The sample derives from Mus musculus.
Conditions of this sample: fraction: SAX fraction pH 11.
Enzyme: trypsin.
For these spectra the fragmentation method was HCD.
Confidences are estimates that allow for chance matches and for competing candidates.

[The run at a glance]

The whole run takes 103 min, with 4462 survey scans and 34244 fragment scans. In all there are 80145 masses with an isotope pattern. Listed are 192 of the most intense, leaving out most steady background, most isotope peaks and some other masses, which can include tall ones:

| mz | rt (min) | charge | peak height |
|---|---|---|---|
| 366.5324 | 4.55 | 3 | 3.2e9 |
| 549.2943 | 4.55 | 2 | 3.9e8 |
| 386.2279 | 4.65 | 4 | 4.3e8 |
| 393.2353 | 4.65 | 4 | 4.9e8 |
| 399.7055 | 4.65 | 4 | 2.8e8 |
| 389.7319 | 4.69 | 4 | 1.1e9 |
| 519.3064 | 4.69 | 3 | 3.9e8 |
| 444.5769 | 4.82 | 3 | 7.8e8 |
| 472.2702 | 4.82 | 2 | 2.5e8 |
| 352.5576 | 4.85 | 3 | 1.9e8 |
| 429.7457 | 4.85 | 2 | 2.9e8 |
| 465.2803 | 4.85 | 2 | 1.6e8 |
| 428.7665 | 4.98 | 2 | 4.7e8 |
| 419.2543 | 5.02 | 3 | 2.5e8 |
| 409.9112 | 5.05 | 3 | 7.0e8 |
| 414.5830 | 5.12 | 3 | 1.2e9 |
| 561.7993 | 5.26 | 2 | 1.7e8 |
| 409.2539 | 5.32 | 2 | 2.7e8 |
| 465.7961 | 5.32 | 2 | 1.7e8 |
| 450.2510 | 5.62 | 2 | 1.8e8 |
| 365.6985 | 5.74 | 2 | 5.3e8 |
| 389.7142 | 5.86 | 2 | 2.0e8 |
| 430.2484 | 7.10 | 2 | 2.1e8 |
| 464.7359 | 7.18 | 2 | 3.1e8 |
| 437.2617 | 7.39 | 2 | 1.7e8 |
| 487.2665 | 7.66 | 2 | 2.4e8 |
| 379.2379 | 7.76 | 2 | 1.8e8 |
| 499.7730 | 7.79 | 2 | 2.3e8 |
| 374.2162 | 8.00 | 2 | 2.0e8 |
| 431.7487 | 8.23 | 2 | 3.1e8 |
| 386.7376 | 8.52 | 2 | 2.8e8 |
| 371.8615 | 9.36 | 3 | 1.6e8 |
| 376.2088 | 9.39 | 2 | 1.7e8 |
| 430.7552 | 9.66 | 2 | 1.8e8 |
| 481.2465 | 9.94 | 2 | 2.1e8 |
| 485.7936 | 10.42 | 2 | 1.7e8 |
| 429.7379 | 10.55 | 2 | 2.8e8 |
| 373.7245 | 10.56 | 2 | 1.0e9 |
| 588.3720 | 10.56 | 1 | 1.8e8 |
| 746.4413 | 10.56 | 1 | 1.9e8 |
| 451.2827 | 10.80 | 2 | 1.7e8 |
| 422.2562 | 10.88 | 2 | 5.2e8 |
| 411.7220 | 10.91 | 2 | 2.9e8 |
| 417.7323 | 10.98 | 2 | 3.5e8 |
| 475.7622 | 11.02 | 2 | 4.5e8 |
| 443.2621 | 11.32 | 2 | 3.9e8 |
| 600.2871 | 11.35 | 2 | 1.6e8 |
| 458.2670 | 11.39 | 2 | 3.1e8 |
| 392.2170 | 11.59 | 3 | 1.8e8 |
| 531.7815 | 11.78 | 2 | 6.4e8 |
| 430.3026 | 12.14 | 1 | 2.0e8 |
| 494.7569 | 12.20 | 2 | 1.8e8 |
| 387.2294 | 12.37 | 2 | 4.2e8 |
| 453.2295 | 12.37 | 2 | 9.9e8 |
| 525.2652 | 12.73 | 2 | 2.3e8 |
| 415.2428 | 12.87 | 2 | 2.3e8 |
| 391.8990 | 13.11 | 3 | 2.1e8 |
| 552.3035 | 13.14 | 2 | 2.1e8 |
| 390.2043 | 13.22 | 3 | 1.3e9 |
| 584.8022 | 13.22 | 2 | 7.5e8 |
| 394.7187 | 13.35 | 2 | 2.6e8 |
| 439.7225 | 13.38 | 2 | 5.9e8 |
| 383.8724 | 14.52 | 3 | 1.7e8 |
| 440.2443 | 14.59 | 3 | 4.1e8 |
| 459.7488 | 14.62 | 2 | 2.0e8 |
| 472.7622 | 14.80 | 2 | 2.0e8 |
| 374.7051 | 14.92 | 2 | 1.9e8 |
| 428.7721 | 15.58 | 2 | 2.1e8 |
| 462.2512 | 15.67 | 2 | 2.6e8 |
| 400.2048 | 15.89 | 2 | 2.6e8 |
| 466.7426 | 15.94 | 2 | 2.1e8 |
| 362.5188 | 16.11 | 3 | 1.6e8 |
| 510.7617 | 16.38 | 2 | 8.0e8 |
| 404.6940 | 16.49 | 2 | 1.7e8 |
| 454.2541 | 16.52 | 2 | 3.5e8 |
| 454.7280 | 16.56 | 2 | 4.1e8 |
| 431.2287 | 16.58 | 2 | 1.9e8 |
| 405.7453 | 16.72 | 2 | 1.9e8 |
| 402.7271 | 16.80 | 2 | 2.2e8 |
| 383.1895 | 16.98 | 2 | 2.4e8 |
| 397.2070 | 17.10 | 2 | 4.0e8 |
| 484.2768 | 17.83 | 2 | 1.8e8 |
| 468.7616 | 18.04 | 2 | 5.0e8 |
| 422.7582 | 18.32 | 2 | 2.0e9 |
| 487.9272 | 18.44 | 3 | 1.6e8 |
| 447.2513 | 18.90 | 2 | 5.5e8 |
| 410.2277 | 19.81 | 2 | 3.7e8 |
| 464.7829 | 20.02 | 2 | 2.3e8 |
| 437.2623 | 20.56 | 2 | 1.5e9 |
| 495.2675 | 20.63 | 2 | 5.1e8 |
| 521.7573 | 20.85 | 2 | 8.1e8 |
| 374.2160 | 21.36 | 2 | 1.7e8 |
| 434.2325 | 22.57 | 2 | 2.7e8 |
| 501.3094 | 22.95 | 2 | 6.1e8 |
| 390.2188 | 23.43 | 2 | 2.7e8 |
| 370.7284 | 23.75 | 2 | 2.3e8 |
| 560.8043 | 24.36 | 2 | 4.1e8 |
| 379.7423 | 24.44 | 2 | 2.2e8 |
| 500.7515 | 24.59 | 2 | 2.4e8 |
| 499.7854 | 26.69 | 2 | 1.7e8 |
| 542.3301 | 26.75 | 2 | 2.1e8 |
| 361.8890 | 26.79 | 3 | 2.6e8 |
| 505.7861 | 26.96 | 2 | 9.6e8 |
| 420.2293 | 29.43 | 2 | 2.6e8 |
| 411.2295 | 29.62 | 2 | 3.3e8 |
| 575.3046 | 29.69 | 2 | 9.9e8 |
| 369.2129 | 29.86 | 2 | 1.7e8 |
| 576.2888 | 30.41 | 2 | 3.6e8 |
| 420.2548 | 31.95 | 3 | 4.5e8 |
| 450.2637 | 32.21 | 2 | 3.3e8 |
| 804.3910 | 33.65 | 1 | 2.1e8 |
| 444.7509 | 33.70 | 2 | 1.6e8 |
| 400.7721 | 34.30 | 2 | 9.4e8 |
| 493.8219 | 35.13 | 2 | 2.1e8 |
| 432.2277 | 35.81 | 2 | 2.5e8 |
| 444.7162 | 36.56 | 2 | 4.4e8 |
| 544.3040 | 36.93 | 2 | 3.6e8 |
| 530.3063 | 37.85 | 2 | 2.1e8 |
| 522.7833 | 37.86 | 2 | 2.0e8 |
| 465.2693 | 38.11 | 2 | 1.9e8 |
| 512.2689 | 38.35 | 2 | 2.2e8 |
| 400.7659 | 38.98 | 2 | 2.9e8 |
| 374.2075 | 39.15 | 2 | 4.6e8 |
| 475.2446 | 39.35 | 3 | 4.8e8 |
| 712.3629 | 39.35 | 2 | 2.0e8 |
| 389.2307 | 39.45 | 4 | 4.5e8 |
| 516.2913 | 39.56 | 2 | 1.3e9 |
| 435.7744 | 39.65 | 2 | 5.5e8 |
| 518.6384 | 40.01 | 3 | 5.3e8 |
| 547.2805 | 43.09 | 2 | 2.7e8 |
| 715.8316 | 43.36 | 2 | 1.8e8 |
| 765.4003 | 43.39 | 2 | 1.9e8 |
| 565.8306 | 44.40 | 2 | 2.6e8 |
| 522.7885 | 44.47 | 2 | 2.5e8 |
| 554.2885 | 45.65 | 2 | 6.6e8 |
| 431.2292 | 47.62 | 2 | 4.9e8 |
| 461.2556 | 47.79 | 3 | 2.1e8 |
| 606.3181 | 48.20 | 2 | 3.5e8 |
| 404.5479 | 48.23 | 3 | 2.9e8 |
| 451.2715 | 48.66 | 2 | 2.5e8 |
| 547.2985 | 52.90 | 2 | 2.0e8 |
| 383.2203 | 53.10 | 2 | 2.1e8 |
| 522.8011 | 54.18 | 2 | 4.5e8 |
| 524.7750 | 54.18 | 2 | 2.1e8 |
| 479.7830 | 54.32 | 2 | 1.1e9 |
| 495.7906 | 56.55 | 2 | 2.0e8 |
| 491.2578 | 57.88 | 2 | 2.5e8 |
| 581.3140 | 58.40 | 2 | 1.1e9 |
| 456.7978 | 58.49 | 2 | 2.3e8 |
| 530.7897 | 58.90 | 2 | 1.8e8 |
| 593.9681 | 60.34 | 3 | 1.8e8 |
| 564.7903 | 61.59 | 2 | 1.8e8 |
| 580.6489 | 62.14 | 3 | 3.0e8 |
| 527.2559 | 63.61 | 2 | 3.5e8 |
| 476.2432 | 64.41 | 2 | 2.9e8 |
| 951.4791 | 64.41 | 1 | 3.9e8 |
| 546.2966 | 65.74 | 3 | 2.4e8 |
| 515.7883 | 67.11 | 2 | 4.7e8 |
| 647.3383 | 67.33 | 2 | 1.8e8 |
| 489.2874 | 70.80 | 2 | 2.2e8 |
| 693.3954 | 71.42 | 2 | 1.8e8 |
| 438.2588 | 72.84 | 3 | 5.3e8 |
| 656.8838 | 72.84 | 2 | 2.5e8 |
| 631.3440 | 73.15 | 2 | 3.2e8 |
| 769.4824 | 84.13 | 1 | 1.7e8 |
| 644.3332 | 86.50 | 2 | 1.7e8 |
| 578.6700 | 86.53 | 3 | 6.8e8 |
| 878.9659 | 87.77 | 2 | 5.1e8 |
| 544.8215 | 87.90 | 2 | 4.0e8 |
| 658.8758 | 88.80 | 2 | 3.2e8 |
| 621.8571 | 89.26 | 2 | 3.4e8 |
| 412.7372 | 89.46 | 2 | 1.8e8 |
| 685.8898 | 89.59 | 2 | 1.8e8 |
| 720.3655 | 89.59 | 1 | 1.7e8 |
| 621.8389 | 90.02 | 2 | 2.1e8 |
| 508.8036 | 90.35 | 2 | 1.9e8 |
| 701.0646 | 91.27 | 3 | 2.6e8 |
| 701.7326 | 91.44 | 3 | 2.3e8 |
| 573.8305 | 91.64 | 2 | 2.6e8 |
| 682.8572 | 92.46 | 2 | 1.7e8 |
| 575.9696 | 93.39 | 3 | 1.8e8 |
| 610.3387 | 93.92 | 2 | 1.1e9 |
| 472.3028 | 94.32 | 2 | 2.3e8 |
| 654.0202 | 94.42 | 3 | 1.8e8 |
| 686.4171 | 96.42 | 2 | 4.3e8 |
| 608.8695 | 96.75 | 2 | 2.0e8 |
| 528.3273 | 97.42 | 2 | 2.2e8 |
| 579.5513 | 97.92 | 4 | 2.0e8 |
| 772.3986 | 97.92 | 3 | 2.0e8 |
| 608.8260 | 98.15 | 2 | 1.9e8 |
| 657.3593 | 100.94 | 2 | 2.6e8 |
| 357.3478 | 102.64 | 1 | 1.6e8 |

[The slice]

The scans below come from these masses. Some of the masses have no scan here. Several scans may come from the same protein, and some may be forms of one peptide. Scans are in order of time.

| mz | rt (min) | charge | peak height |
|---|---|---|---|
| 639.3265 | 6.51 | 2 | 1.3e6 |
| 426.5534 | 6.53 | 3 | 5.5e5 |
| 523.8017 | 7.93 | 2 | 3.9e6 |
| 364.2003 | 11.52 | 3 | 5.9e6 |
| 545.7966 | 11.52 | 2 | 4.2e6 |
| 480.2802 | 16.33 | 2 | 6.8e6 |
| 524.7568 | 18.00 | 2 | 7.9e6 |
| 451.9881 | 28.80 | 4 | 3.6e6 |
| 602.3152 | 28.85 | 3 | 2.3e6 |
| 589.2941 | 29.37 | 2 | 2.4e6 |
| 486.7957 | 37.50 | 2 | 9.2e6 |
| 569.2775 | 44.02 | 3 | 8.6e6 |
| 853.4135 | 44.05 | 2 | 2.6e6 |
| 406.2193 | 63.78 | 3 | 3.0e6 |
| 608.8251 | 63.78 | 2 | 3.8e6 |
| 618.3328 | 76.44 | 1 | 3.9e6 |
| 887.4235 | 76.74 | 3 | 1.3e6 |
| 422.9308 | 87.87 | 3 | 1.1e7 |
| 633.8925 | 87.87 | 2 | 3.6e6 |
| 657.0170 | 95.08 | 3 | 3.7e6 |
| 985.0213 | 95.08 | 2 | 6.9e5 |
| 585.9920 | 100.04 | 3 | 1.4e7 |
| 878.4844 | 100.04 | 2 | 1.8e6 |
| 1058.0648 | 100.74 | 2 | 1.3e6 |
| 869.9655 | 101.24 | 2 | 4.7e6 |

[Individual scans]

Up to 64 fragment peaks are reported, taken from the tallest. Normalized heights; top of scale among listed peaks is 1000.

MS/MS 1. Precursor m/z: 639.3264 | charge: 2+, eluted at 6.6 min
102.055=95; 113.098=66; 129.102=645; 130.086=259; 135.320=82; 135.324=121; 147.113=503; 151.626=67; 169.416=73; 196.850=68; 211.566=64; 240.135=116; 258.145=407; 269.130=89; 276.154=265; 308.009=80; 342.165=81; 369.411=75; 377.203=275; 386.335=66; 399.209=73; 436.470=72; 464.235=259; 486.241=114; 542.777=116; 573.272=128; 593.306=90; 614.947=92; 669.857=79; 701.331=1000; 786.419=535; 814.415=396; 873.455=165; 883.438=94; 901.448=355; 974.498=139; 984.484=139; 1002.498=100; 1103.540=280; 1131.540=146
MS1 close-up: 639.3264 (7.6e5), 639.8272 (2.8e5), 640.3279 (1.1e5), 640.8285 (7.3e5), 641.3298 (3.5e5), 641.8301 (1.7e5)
Best hit: RNQSSQISTEK
Reliability: firm, 99%
Alternative assignments: none in contention
Assigned peaks: b6 = 701.331, y1-H2O = 129.102, a7 = 786.419, y1 = 147.113, y2-H2O = 258.145, b7 = 814.415, b8 = 901.448, y10-H2O = 1103.540, y3 = 377.203, y2 = 276.154, y1-NH3 = 130.086, y4 = 464.235, a8 = 873.455, b10 = 1131.540, a9 = 974.498, b9-H2O = 984.484, b5 = 573.272, b4 = 486.241, b9 = 1002.498, imm. E = 102.055, b8-H2O = 883.438, b6-H2O^2+ = 342.165, b3 = 399.209

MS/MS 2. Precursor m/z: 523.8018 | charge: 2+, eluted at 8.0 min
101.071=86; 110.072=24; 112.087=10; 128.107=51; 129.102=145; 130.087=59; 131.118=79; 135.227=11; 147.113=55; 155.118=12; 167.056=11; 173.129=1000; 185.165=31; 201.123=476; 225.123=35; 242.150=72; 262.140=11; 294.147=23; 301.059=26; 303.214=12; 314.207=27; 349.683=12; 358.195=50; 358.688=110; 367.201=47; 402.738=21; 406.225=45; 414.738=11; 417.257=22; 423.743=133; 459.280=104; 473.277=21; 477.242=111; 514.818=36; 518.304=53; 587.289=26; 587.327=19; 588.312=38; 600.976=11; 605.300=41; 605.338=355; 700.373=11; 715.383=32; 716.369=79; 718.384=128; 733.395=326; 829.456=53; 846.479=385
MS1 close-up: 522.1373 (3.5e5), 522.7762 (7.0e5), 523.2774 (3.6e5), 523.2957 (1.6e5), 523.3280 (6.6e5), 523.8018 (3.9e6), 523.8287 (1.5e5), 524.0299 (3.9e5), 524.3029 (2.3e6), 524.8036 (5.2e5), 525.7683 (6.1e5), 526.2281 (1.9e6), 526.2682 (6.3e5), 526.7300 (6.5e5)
Best hit: TVLQSTNRK
Reliability: firm, 99%
Alternative assignments: none in contention
Assigned peaks: a2 = 173.129, b2 = 201.123, y7 = 846.479, y5 = 605.338, y6 = 733.395, y1-H2O = 129.102, y7^2+ = 423.743, y6-NH3^2+ = 358.688, imm. Q = 101.071, y6-NH3 = 716.369, int. LQ = 242.150, y1-NH3 = 130.087, y1 = 147.113, y7-NH3 = 829.456, y4 = 518.304, y6-H2O^2+ = 358.195, y6^2+ = 367.201, y5-NH3 = 588.312, y6-H2O = 715.383, b3 = 314.207, y3 = 417.257, y8^2+ = 473.277, y5-H2O = 587.327, y2 = 303.214, y7-H2O^2+ = 414.738, imm. R-NH3 = 112.087

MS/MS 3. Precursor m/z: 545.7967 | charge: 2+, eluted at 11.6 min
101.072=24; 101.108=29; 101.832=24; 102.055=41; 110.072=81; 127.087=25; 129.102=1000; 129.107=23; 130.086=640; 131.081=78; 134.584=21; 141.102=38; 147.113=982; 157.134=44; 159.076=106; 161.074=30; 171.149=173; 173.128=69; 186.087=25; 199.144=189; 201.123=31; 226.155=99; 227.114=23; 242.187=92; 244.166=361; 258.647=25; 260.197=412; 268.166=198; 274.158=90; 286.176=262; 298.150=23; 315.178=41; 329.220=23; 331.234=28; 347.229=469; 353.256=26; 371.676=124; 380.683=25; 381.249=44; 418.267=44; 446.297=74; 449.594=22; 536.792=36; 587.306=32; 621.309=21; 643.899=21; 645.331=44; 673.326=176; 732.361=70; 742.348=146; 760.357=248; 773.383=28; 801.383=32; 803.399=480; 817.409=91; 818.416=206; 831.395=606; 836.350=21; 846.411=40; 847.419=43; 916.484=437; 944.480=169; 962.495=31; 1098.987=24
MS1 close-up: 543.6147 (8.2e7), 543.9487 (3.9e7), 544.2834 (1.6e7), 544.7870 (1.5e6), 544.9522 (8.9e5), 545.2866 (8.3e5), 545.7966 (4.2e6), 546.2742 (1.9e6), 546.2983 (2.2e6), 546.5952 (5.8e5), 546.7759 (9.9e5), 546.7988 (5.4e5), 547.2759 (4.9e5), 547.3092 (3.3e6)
Best hit: ASRSAAESALK
Reliability: firm, 99%
Alternative assignments: none in contention
Assigned peaks: y1-H2O = 129.102, y1 = 147.113, y1-NH3 = 130.086, b9 = 831.395, a9 = 803.399, a10 = 916.484, y2 = 260.197, b8 = 760.357, b7 = 673.326, b10 = 944.480, b8-H2O = 742.348, b8-H2O^2+ = 371.676, b2 = 159.076, y2-H2O = 242.187, y5^2+ = 274.158, a2 = 131.081, a8 = 732.361, y4 = 418.267, a7 = 645.331, imm. E = 102.055, b3 = 315.178, precursor-H2O^2+ = 536.792, imm. K = 101.108, y3 = 331.234, b8^2+ = 380.683, b3-NH3 = 298.150

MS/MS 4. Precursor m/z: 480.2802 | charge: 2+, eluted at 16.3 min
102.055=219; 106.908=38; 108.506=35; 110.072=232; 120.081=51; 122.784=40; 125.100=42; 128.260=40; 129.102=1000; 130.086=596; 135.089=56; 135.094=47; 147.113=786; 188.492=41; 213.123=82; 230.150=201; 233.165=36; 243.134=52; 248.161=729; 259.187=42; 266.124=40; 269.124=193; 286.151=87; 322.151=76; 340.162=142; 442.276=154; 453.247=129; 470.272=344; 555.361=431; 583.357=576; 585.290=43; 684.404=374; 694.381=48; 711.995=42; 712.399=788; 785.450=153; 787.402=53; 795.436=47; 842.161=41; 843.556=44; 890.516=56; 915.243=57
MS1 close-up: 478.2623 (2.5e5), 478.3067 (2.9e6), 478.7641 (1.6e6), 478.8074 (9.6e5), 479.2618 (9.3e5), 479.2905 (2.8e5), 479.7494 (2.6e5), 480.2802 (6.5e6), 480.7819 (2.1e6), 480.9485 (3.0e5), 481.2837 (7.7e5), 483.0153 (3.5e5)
Best hit: ERALLETK
Reliability: firm, 98%
Alternative assignments: none in contention
Assigned peaks: y1-H2O = 129.102, b6 = 712.399, y1 = 147.113, y2 = 248.161, y1-NH3 = 130.086, b5 = 583.357, a5 = 555.361, a6 = 684.404, b4 = 470.272, a1 = 102.055, y2-H2O = 230.150, b2-NH3 = 269.124, a4 = 442.276, b3-NH3 = 340.162, b4-NH3 = 453.247, b2 = 286.151, int. LE = 243.134, b7-H2O = 795.436

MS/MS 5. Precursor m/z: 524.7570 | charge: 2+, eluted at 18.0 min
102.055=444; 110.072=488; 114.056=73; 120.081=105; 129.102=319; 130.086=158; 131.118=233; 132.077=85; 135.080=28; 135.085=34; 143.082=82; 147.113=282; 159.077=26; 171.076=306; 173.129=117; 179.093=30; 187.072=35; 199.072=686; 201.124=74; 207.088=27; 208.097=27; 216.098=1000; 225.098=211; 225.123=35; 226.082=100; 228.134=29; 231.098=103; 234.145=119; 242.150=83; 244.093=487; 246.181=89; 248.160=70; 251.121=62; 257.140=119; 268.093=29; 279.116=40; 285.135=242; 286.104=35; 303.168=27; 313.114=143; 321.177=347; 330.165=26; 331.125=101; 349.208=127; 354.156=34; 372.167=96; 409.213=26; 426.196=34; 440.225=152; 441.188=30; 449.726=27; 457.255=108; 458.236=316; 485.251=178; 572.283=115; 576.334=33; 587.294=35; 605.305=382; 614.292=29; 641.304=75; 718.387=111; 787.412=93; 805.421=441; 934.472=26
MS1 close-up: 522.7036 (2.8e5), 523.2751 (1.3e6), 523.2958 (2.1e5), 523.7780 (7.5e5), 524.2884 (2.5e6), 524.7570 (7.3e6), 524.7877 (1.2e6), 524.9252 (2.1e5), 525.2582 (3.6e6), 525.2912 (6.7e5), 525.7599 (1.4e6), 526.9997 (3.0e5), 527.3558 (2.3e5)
Best hit: NEVTGHTYK
Reliability: fair, 65%
Alternative assignments: none in contention
Assigned peaks: a2 = 216.098, imm. H = 110.072, b2 = 244.093, imm. E = 102.055, y7 = 805.421, y5 = 605.305, y1-H2O = 129.102, y1 = 147.113, y1-NH3 = 130.086, b2-H2O = 226.082, y7-H2O = 787.412, y5-H2O = 587.294, b4-H2O = 426.196, int. EVT = 330.165, y8 = 934.472

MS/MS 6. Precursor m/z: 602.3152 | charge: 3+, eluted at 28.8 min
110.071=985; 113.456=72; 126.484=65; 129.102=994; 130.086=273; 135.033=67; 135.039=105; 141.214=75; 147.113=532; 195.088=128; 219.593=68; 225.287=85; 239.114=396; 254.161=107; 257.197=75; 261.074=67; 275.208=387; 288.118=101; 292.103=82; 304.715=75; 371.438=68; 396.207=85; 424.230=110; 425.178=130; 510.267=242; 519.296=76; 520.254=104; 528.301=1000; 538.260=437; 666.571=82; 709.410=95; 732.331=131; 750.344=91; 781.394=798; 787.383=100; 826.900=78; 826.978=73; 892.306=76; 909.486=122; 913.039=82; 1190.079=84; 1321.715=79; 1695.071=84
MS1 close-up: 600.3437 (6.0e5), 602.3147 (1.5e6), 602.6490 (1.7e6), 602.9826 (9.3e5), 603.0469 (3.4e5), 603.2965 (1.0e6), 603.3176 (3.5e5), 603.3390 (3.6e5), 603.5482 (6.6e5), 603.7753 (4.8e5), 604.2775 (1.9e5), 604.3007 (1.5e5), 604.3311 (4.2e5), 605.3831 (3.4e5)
Best hit: HTDAIPDPRAVNQDKK
Reliability: good, 90%
Alternative assignments: none in contention
Assigned peaks: y9^2+ = 528.301, y1-H2O = 129.102, imm. H = 110.071, y1 = 147.113, b5 = 538.260, b2 = 239.114, y2 = 275.208, y1-NH3 = 130.086, a5 = 510.267, b7-H2O = 732.331, b4 = 425.178, int. PR = 254.161, b5-H2O = 520.254, int. TDA = 288.118, b7 = 750.344, y9-H2O^2+ = 519.296, y2-H2O = 257.197

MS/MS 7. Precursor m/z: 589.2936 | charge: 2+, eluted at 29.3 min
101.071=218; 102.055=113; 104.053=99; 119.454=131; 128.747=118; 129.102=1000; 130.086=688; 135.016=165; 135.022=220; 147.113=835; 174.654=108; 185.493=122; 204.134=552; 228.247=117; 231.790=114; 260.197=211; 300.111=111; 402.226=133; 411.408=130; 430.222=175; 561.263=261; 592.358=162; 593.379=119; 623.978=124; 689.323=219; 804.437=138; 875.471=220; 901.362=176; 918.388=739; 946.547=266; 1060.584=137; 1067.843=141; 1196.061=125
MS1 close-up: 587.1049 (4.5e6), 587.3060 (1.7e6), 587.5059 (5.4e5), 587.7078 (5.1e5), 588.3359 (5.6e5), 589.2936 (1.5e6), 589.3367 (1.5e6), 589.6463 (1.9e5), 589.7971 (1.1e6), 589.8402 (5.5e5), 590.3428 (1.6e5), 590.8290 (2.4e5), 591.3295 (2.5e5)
Best hit: RC[Carbamidomethyl]LMQNDLK
Reliability: firm, 99%
Alternative assignments: none in contention
Assigned peaks: y1-H2O = 129.102, y1 = 147.113, b7 = 918.388, y1-NH3 = 130.086, b4 = 561.263, b5 = 689.323, imm. Q = 101.071, y2 = 260.197, b7-NH3 = 901.362, b3 = 430.222, a3 = 402.226, b2-NH3 = 300.111, imm. M = 104.053

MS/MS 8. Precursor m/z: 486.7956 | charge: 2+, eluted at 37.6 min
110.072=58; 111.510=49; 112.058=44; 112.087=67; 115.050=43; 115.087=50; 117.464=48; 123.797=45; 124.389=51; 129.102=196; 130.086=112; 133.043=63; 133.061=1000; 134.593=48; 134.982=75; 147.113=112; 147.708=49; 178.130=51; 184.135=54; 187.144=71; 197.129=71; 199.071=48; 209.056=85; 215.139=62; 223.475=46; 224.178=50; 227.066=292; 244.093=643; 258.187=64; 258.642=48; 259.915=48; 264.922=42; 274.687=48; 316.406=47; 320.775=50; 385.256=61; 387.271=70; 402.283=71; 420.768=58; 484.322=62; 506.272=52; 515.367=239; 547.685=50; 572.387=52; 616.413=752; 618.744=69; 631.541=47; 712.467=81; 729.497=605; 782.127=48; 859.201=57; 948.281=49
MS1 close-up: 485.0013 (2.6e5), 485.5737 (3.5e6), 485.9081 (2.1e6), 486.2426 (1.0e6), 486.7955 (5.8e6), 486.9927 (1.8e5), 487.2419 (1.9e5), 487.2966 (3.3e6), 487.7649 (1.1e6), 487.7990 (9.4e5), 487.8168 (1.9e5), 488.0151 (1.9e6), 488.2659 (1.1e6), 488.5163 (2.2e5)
Best hit: DQLTLRVK
Reliability: firm, 99%
Alternative assignments: none in contention
Assigned peaks: y5 = 616.413, b2 = 244.093, y6 = 729.497, b2-NH3 = 227.066, y4 = 515.367, y1-H2O = 129.102, y1-NH3 = 130.086, y1 = 147.113, y6-NH3 = 712.467, y3 = 402.283, int. LT-H2O = 197.129, int. LT-CO = 187.144, imm. R-NH3 = 112.087, y4^2+ = 258.187, int. LTLR = 484.322, int. LT = 215.139, y3-NH3 = 385.256, y7-NH3^2+ = 420.768

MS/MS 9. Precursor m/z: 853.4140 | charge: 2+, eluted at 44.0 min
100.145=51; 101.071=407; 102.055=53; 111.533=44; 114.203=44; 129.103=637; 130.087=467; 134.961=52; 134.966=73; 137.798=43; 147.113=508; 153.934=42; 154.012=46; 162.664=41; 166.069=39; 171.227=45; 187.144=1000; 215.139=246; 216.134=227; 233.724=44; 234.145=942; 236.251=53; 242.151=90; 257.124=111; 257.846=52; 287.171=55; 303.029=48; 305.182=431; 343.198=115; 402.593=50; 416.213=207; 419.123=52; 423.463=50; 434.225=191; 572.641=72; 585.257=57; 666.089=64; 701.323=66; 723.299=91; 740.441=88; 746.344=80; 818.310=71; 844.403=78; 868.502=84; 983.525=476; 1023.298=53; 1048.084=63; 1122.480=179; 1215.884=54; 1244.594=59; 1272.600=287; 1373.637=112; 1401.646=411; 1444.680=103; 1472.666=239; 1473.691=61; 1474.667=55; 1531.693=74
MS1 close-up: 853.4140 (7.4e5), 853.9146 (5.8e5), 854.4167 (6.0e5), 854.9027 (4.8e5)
Best hit: TLQQLRQDC[Carbamidomethyl]EEASK
Reliability: firm, 99%
Alternative assignments: none in contention
Assigned peaks: a2 = 187.144, y2 = 234.145, y1-H2O = 129.103, y1 = 147.113, b8 = 983.525, y1-NH3 = 130.087, y3 = 305.182, b11 = 1401.646, imm. Q = 101.071, b10 = 1272.600, b2 = 215.139, y2-H2O = 216.134, y4-H2O = 416.213, y4 = 434.225, y9 = 1122.480, b3 = 343.198, int. QQ = 257.124, y6 = 723.299, int. LQ = 242.151, b6 = 740.441, b7 = 868.502, y12^2+ = 746.344, precursor-H2O^2+ = 844.403, b11^2+ = 701.323, y12-NH3 = 1474.667, y3-H2O = 287.171, imm. E = 102.055, int. C[Carbamidomethyl]EE = 419.123

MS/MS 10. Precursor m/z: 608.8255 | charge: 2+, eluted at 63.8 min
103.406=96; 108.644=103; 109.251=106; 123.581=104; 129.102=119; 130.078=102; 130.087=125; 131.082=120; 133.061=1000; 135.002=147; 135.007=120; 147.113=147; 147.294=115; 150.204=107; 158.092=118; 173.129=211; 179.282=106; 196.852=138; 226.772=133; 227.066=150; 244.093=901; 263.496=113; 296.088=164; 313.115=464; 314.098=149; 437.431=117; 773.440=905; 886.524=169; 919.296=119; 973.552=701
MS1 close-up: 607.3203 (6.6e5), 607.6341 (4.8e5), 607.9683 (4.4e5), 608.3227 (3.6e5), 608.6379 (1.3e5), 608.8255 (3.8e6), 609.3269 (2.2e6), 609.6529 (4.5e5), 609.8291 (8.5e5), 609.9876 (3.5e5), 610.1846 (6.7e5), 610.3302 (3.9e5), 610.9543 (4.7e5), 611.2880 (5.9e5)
Best hit: DQSLGNWRIK
Reliability: good, 90%
Alternative assignments: none in contention
Assigned peaks: y6 = 773.440, b2 = 244.093, y8 = 973.552, b3-H2O = 313.115, y7 = 886.524, b2-NH3 = 227.066, b3-NH3 = 314.098, y1 = 147.113, y1-NH3 = 130.087, y1-H2O = 129.102

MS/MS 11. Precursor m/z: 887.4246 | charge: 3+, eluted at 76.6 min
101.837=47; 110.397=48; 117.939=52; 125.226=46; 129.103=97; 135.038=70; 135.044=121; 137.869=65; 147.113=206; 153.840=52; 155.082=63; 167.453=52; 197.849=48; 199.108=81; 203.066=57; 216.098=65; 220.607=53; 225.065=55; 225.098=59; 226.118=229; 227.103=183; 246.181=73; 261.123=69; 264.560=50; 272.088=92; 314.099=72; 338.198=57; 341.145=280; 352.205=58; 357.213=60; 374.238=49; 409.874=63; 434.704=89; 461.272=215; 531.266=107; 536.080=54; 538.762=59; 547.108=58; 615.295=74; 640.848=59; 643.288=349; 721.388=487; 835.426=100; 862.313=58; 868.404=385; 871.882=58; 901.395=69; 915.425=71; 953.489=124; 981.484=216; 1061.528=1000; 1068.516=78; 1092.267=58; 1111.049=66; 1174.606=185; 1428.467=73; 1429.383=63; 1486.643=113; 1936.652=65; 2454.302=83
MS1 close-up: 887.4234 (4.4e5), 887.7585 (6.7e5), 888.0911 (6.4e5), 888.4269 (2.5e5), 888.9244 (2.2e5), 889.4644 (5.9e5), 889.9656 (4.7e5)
Best hit: GGNNRGSPGALSSDSELPENPYSQVK
Reliability: good, 90%
Alternative assignments: none in contention
Assigned peaks: y9 = 1061.528, y6 = 721.388, b10 = 868.404, b7 = 643.288, int. PEN = 341.145, int. PGA = 226.118, b11 = 981.484, y4 = 461.272, y1 = 147.113, y10 = 1174.606, int. PE = 227.103, a11 = 953.489, b16 = 1486.643, y9^2+ = 531.266, y7 = 835.426, y1-H2O = 129.103, b10^2+ = 434.704, int. PE-CO = 199.108, b12 = 1068.516, a7 = 615.295, y2 = 246.181, int. PY = 261.123, int. SQ = 216.098, int. PG = 155.082, y3-NH3 = 357.213, int. SD = 203.066, y3 = 374.238

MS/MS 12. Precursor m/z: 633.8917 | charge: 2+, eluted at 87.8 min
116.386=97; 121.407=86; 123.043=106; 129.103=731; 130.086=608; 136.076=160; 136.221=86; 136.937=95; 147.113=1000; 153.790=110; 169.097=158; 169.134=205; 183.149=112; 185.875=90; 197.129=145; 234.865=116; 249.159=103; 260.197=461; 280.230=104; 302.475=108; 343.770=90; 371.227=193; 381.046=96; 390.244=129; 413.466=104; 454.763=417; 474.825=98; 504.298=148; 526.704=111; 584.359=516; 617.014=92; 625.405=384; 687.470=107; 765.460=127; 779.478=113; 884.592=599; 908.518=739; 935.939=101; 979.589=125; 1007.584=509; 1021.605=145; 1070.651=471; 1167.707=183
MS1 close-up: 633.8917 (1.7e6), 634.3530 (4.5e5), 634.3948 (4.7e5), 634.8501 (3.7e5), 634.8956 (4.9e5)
Best hit: VPADLRLIEIK
Reliability: firm, 99%
Alternative assignments: none in contention
Assigned peaks: y1 = 147.113, y1-H2O = 129.103, y1-NH3 = 130.086, y7 = 884.592, y10^2+ = 584.359, b9 = 1007.584, y9 = 1070.651, y2 = 260.197, a2 = 169.134, y3-H2O = 371.227, y10 = 1167.707, int. PA = 169.097, b9^2+ = 504.298, b2 = 197.129, b7 = 765.460, a9 = 979.589

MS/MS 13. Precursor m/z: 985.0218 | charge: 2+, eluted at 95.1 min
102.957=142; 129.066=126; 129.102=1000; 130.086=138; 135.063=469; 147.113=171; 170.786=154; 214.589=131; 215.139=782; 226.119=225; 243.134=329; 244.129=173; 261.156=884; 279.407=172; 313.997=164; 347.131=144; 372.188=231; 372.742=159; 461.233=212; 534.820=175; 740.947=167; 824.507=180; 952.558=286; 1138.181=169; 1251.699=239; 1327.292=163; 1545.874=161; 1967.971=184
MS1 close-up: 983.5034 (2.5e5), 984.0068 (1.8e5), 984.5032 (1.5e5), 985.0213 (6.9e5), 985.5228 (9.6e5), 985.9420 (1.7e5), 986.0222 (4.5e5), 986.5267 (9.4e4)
Best hit: ELLAQRLQGLEQEAENK
Reliability: good, 90%
Alternative assignments: none in contention
Assigned peaks: y1-H2O = 129.102, y2 = 261.156, a2 = 215.139, b2 = 243.134, b8 = 952.558, b11 = 1251.699, y3-H2O = 372.188, y4 = 461.233, y2-NH3 = 244.129, y1 = 147.113, y1-NH3 = 130.086

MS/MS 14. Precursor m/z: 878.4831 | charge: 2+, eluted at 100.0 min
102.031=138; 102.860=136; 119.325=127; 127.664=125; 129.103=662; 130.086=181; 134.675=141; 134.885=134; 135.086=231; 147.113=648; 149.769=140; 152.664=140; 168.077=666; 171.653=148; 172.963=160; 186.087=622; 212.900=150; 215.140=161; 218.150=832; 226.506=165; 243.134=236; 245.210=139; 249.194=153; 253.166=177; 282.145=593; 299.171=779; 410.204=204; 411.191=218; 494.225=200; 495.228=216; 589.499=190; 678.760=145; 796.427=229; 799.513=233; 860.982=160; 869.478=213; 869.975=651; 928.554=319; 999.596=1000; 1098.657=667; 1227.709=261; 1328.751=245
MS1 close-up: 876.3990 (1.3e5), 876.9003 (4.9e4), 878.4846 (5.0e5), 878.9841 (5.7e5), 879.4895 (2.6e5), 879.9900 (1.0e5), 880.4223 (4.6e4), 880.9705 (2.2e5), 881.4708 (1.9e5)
Best hit: QGLETEVAELRAQLAK
Reliability: firm, 99%
Alternative assignments: none in contention
Assigned peaks: y9 = 999.596, y2 = 218.150, b3 = 299.171, y10 = 1098.657, b2-H2O = 168.077, y1-H2O = 129.103, precursor-NH3^2+ = 869.975, y1 = 147.113, b2 = 186.087, b3-NH3 = 282.145, y8 = 928.554, y11 = 1227.709, y12 = 1328.751, int. LE = 243.134, y7 = 799.513, b15-H2O^2+ = 796.427, b4-NH3 = 411.191, precursor-H2O^2+ = 869.478, b4-H2O = 410.204, y1-NH3 = 130.086, int. LE-CO = 215.140

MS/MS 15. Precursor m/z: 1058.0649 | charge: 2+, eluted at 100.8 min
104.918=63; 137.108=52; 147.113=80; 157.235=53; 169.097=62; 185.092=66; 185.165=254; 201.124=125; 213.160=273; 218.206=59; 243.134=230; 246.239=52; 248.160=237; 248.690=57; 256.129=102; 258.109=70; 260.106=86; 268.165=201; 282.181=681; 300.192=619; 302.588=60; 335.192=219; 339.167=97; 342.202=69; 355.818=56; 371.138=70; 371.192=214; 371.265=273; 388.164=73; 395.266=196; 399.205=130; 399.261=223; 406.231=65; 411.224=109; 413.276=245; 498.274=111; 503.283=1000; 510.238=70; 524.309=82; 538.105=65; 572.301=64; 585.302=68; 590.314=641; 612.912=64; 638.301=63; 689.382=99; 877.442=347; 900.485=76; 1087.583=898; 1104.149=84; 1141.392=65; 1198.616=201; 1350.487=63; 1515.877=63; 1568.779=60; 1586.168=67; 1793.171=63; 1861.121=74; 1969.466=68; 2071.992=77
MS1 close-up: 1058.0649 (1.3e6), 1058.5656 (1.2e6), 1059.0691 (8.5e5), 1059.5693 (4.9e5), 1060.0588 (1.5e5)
Best hit: VSLVLEQMQPLGMVSPASTK
Reliability: firm, 99%
Alternative assignments: none in contention
Assigned peaks: y5 = 503.283, y11 = 1087.583, b3-H2O = 282.181, y6 = 590.314, b3 = 300.192, y9 = 877.442, a4 = 371.265, int. LV = 213.160, int. LV-CO = 185.165, int. SLVL = 413.276, y2 = 248.160, int. LE = 243.134, b4 = 399.261, y3 = 335.192, int. LEQ = 371.192, y12-NH3 = 1198.616, int. PLG = 268.165, int. PLGM = 399.205, int. SL = 201.124, int. PLGMV = 498.274, int. SPA = 256.129, y7 = 689.382, int. QM = 260.106, y1 = 147.113, b8 = 900.485, int. QMQ = 388.164, int. EQ = 258.109, int. VLE = 342.202, int. PLGMVS = 585.302, int. SP = 185.092, y4 = 406.231, y6-H2O = 572.301, b2-H2O = 169.097

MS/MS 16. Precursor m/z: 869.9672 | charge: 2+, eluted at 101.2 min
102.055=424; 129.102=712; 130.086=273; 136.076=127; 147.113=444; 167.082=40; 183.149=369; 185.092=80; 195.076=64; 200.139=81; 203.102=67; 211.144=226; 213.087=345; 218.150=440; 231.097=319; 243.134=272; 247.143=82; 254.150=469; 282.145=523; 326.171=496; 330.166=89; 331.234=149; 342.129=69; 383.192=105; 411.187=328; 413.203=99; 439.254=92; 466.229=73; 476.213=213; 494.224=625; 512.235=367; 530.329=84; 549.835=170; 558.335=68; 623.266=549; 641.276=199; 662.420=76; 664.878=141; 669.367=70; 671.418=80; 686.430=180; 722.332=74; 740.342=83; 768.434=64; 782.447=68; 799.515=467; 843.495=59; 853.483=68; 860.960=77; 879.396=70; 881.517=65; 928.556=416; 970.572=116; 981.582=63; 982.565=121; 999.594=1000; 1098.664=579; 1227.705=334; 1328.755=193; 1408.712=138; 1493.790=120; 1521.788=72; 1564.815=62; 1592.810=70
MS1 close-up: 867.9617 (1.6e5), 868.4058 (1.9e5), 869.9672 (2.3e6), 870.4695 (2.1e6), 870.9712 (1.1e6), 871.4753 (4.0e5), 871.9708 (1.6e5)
Against scan 14, this peptide measures about 17.03 Da lighter. The peaks in common include that scan's y1, y2, y7, y8, y9, y10, y11 and y12. Moved by the same mass: scan 14's b3 to 282.145.
Best hit: [Gln->pyro-Glu]-QGLETEVAELRAQLAK
Reliability: firm, 99%
Alternative assignments: none in contention
Assigned peaks: y9 = 999.594, y1-H2O = 129.102, b5-H2O = 494.224, y10 = 1098.664, b6-H2O = 623.266, b3 = 282.145, a3 = 254.150, y7 = 799.515, y1 = 147.113, y2 = 218.150, imm. E = 102.055, y8 = 928.556, b5 = 512.235, int. ET-H2O = 213.087, y11 = 1227.705, b4 = 411.187, int. ET = 231.097, y1-NH3 = 130.086, int. LE = 243.134, b6 = 641.276, y12 = 1328.755, y6 = 686.430, y10^2+ = 549.835, y3 = 331.234, y12^2+ = 664.878, b13 = 1408.712, y9-NH3 = 982.565, a14 = 1493.790, a4 = 383.192, int. TEV = 330.166, y5 = 530.329, b7 = 740.342, y2-H2O = 200.139, precursor-H2O^2+ = 860.960, b7-H2O = 722.332, b14 = 1521.788, int. ET-CO = 203.102, y9-H2O = 981.582

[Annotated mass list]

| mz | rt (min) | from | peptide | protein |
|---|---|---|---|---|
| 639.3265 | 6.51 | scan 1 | RNQSSQISTEK | Rock2 |
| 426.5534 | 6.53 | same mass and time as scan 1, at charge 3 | RNQSSQISTEK | Rock2 |
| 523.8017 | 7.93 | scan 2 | TVLQSTNRK | Cgn |
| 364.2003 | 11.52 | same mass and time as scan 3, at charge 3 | ASRSAAESALK | Cgn |
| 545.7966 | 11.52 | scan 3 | ASRSAAESALK | Cgn |
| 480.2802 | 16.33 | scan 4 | ERALLETK | Sec63 |
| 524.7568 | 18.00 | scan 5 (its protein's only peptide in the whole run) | NEVTGHTYK (uncertain) | Dennd5a, if the peptide is right (rests on one peptide) |
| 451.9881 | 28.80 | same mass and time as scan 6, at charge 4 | HTDAIPDPRAVNQDKK | Atp2a3 |
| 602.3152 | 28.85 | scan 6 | HTDAIPDPRAVNQDKK | Atp2a3 |
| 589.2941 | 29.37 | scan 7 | RC[Carbamidomethyl]LMQNDLK | Rock2 |
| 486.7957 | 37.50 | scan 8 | DQLTLRVK | Cgn |
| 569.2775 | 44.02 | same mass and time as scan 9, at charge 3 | TLQQLRQDC[Carbamidomethyl]EEASK | Cgn |
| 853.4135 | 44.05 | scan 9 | TLQQLRQDC[Carbamidomethyl]EEASK | Cgn |
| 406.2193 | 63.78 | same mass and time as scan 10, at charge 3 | DQSLGNWRIK | Lmnb2 |
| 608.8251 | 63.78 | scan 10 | DQSLGNWRIK | Lmnb2 |
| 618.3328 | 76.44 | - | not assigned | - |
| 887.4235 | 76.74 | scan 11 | GGNNRGSPGALSSDSELPENPYSQVK | Cgn |
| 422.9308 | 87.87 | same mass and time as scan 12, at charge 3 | VPADLRLIEIK | Atp2a3 |
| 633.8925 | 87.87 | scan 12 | VPADLRLIEIK | Atp2a3 |
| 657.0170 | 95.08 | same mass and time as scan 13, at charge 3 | ELLAQRLQGLEQEAENK | Cgn |
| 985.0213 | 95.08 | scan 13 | ELLAQRLQGLEQEAENK | Cgn |
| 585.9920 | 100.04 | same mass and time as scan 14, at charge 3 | QGLETEVAELRAQLAK | Lmnb2 |
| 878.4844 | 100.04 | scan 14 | QGLETEVAELRAQLAK | Lmnb2 |
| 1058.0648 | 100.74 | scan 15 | VSLVLEQMQPLGMVSPASTK | Cgn |
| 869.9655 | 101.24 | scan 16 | [Gln->pyro-Glu]-QGLETEVAELRAQLAK | Lmnb2 |

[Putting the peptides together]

- Scans 1 and 7: 2 peptides of Rho-associated protein kinase 2 (Rock2, P70336). These scans cover residues 546-556 and 803-811 of its 1388 residues.
- Scans 2, 3, 8, 9, 11, 13 and 15: 7 peptides of Cingulin (Cgn, P59242). These scans cover residues 78-103, 325-344, 677-690, 925-941, 1057-1065, 1089-1096 and 1148-1158 of its 1191 residues.
- Scans 6 and 12: 2 peptides of Sarcoplasmic/endoplasmic reticulum calcium ATPase 3 (Atp2a3, Q64518). These scans cover residues 159-169 and 190-205 of its 999 residues.
- Scans 10, 14 and 16: 2 peptides of Lamin-B2 (Lmnb2, P21619). These scans cover residues 149-164 and 471-480 of its 596 residues.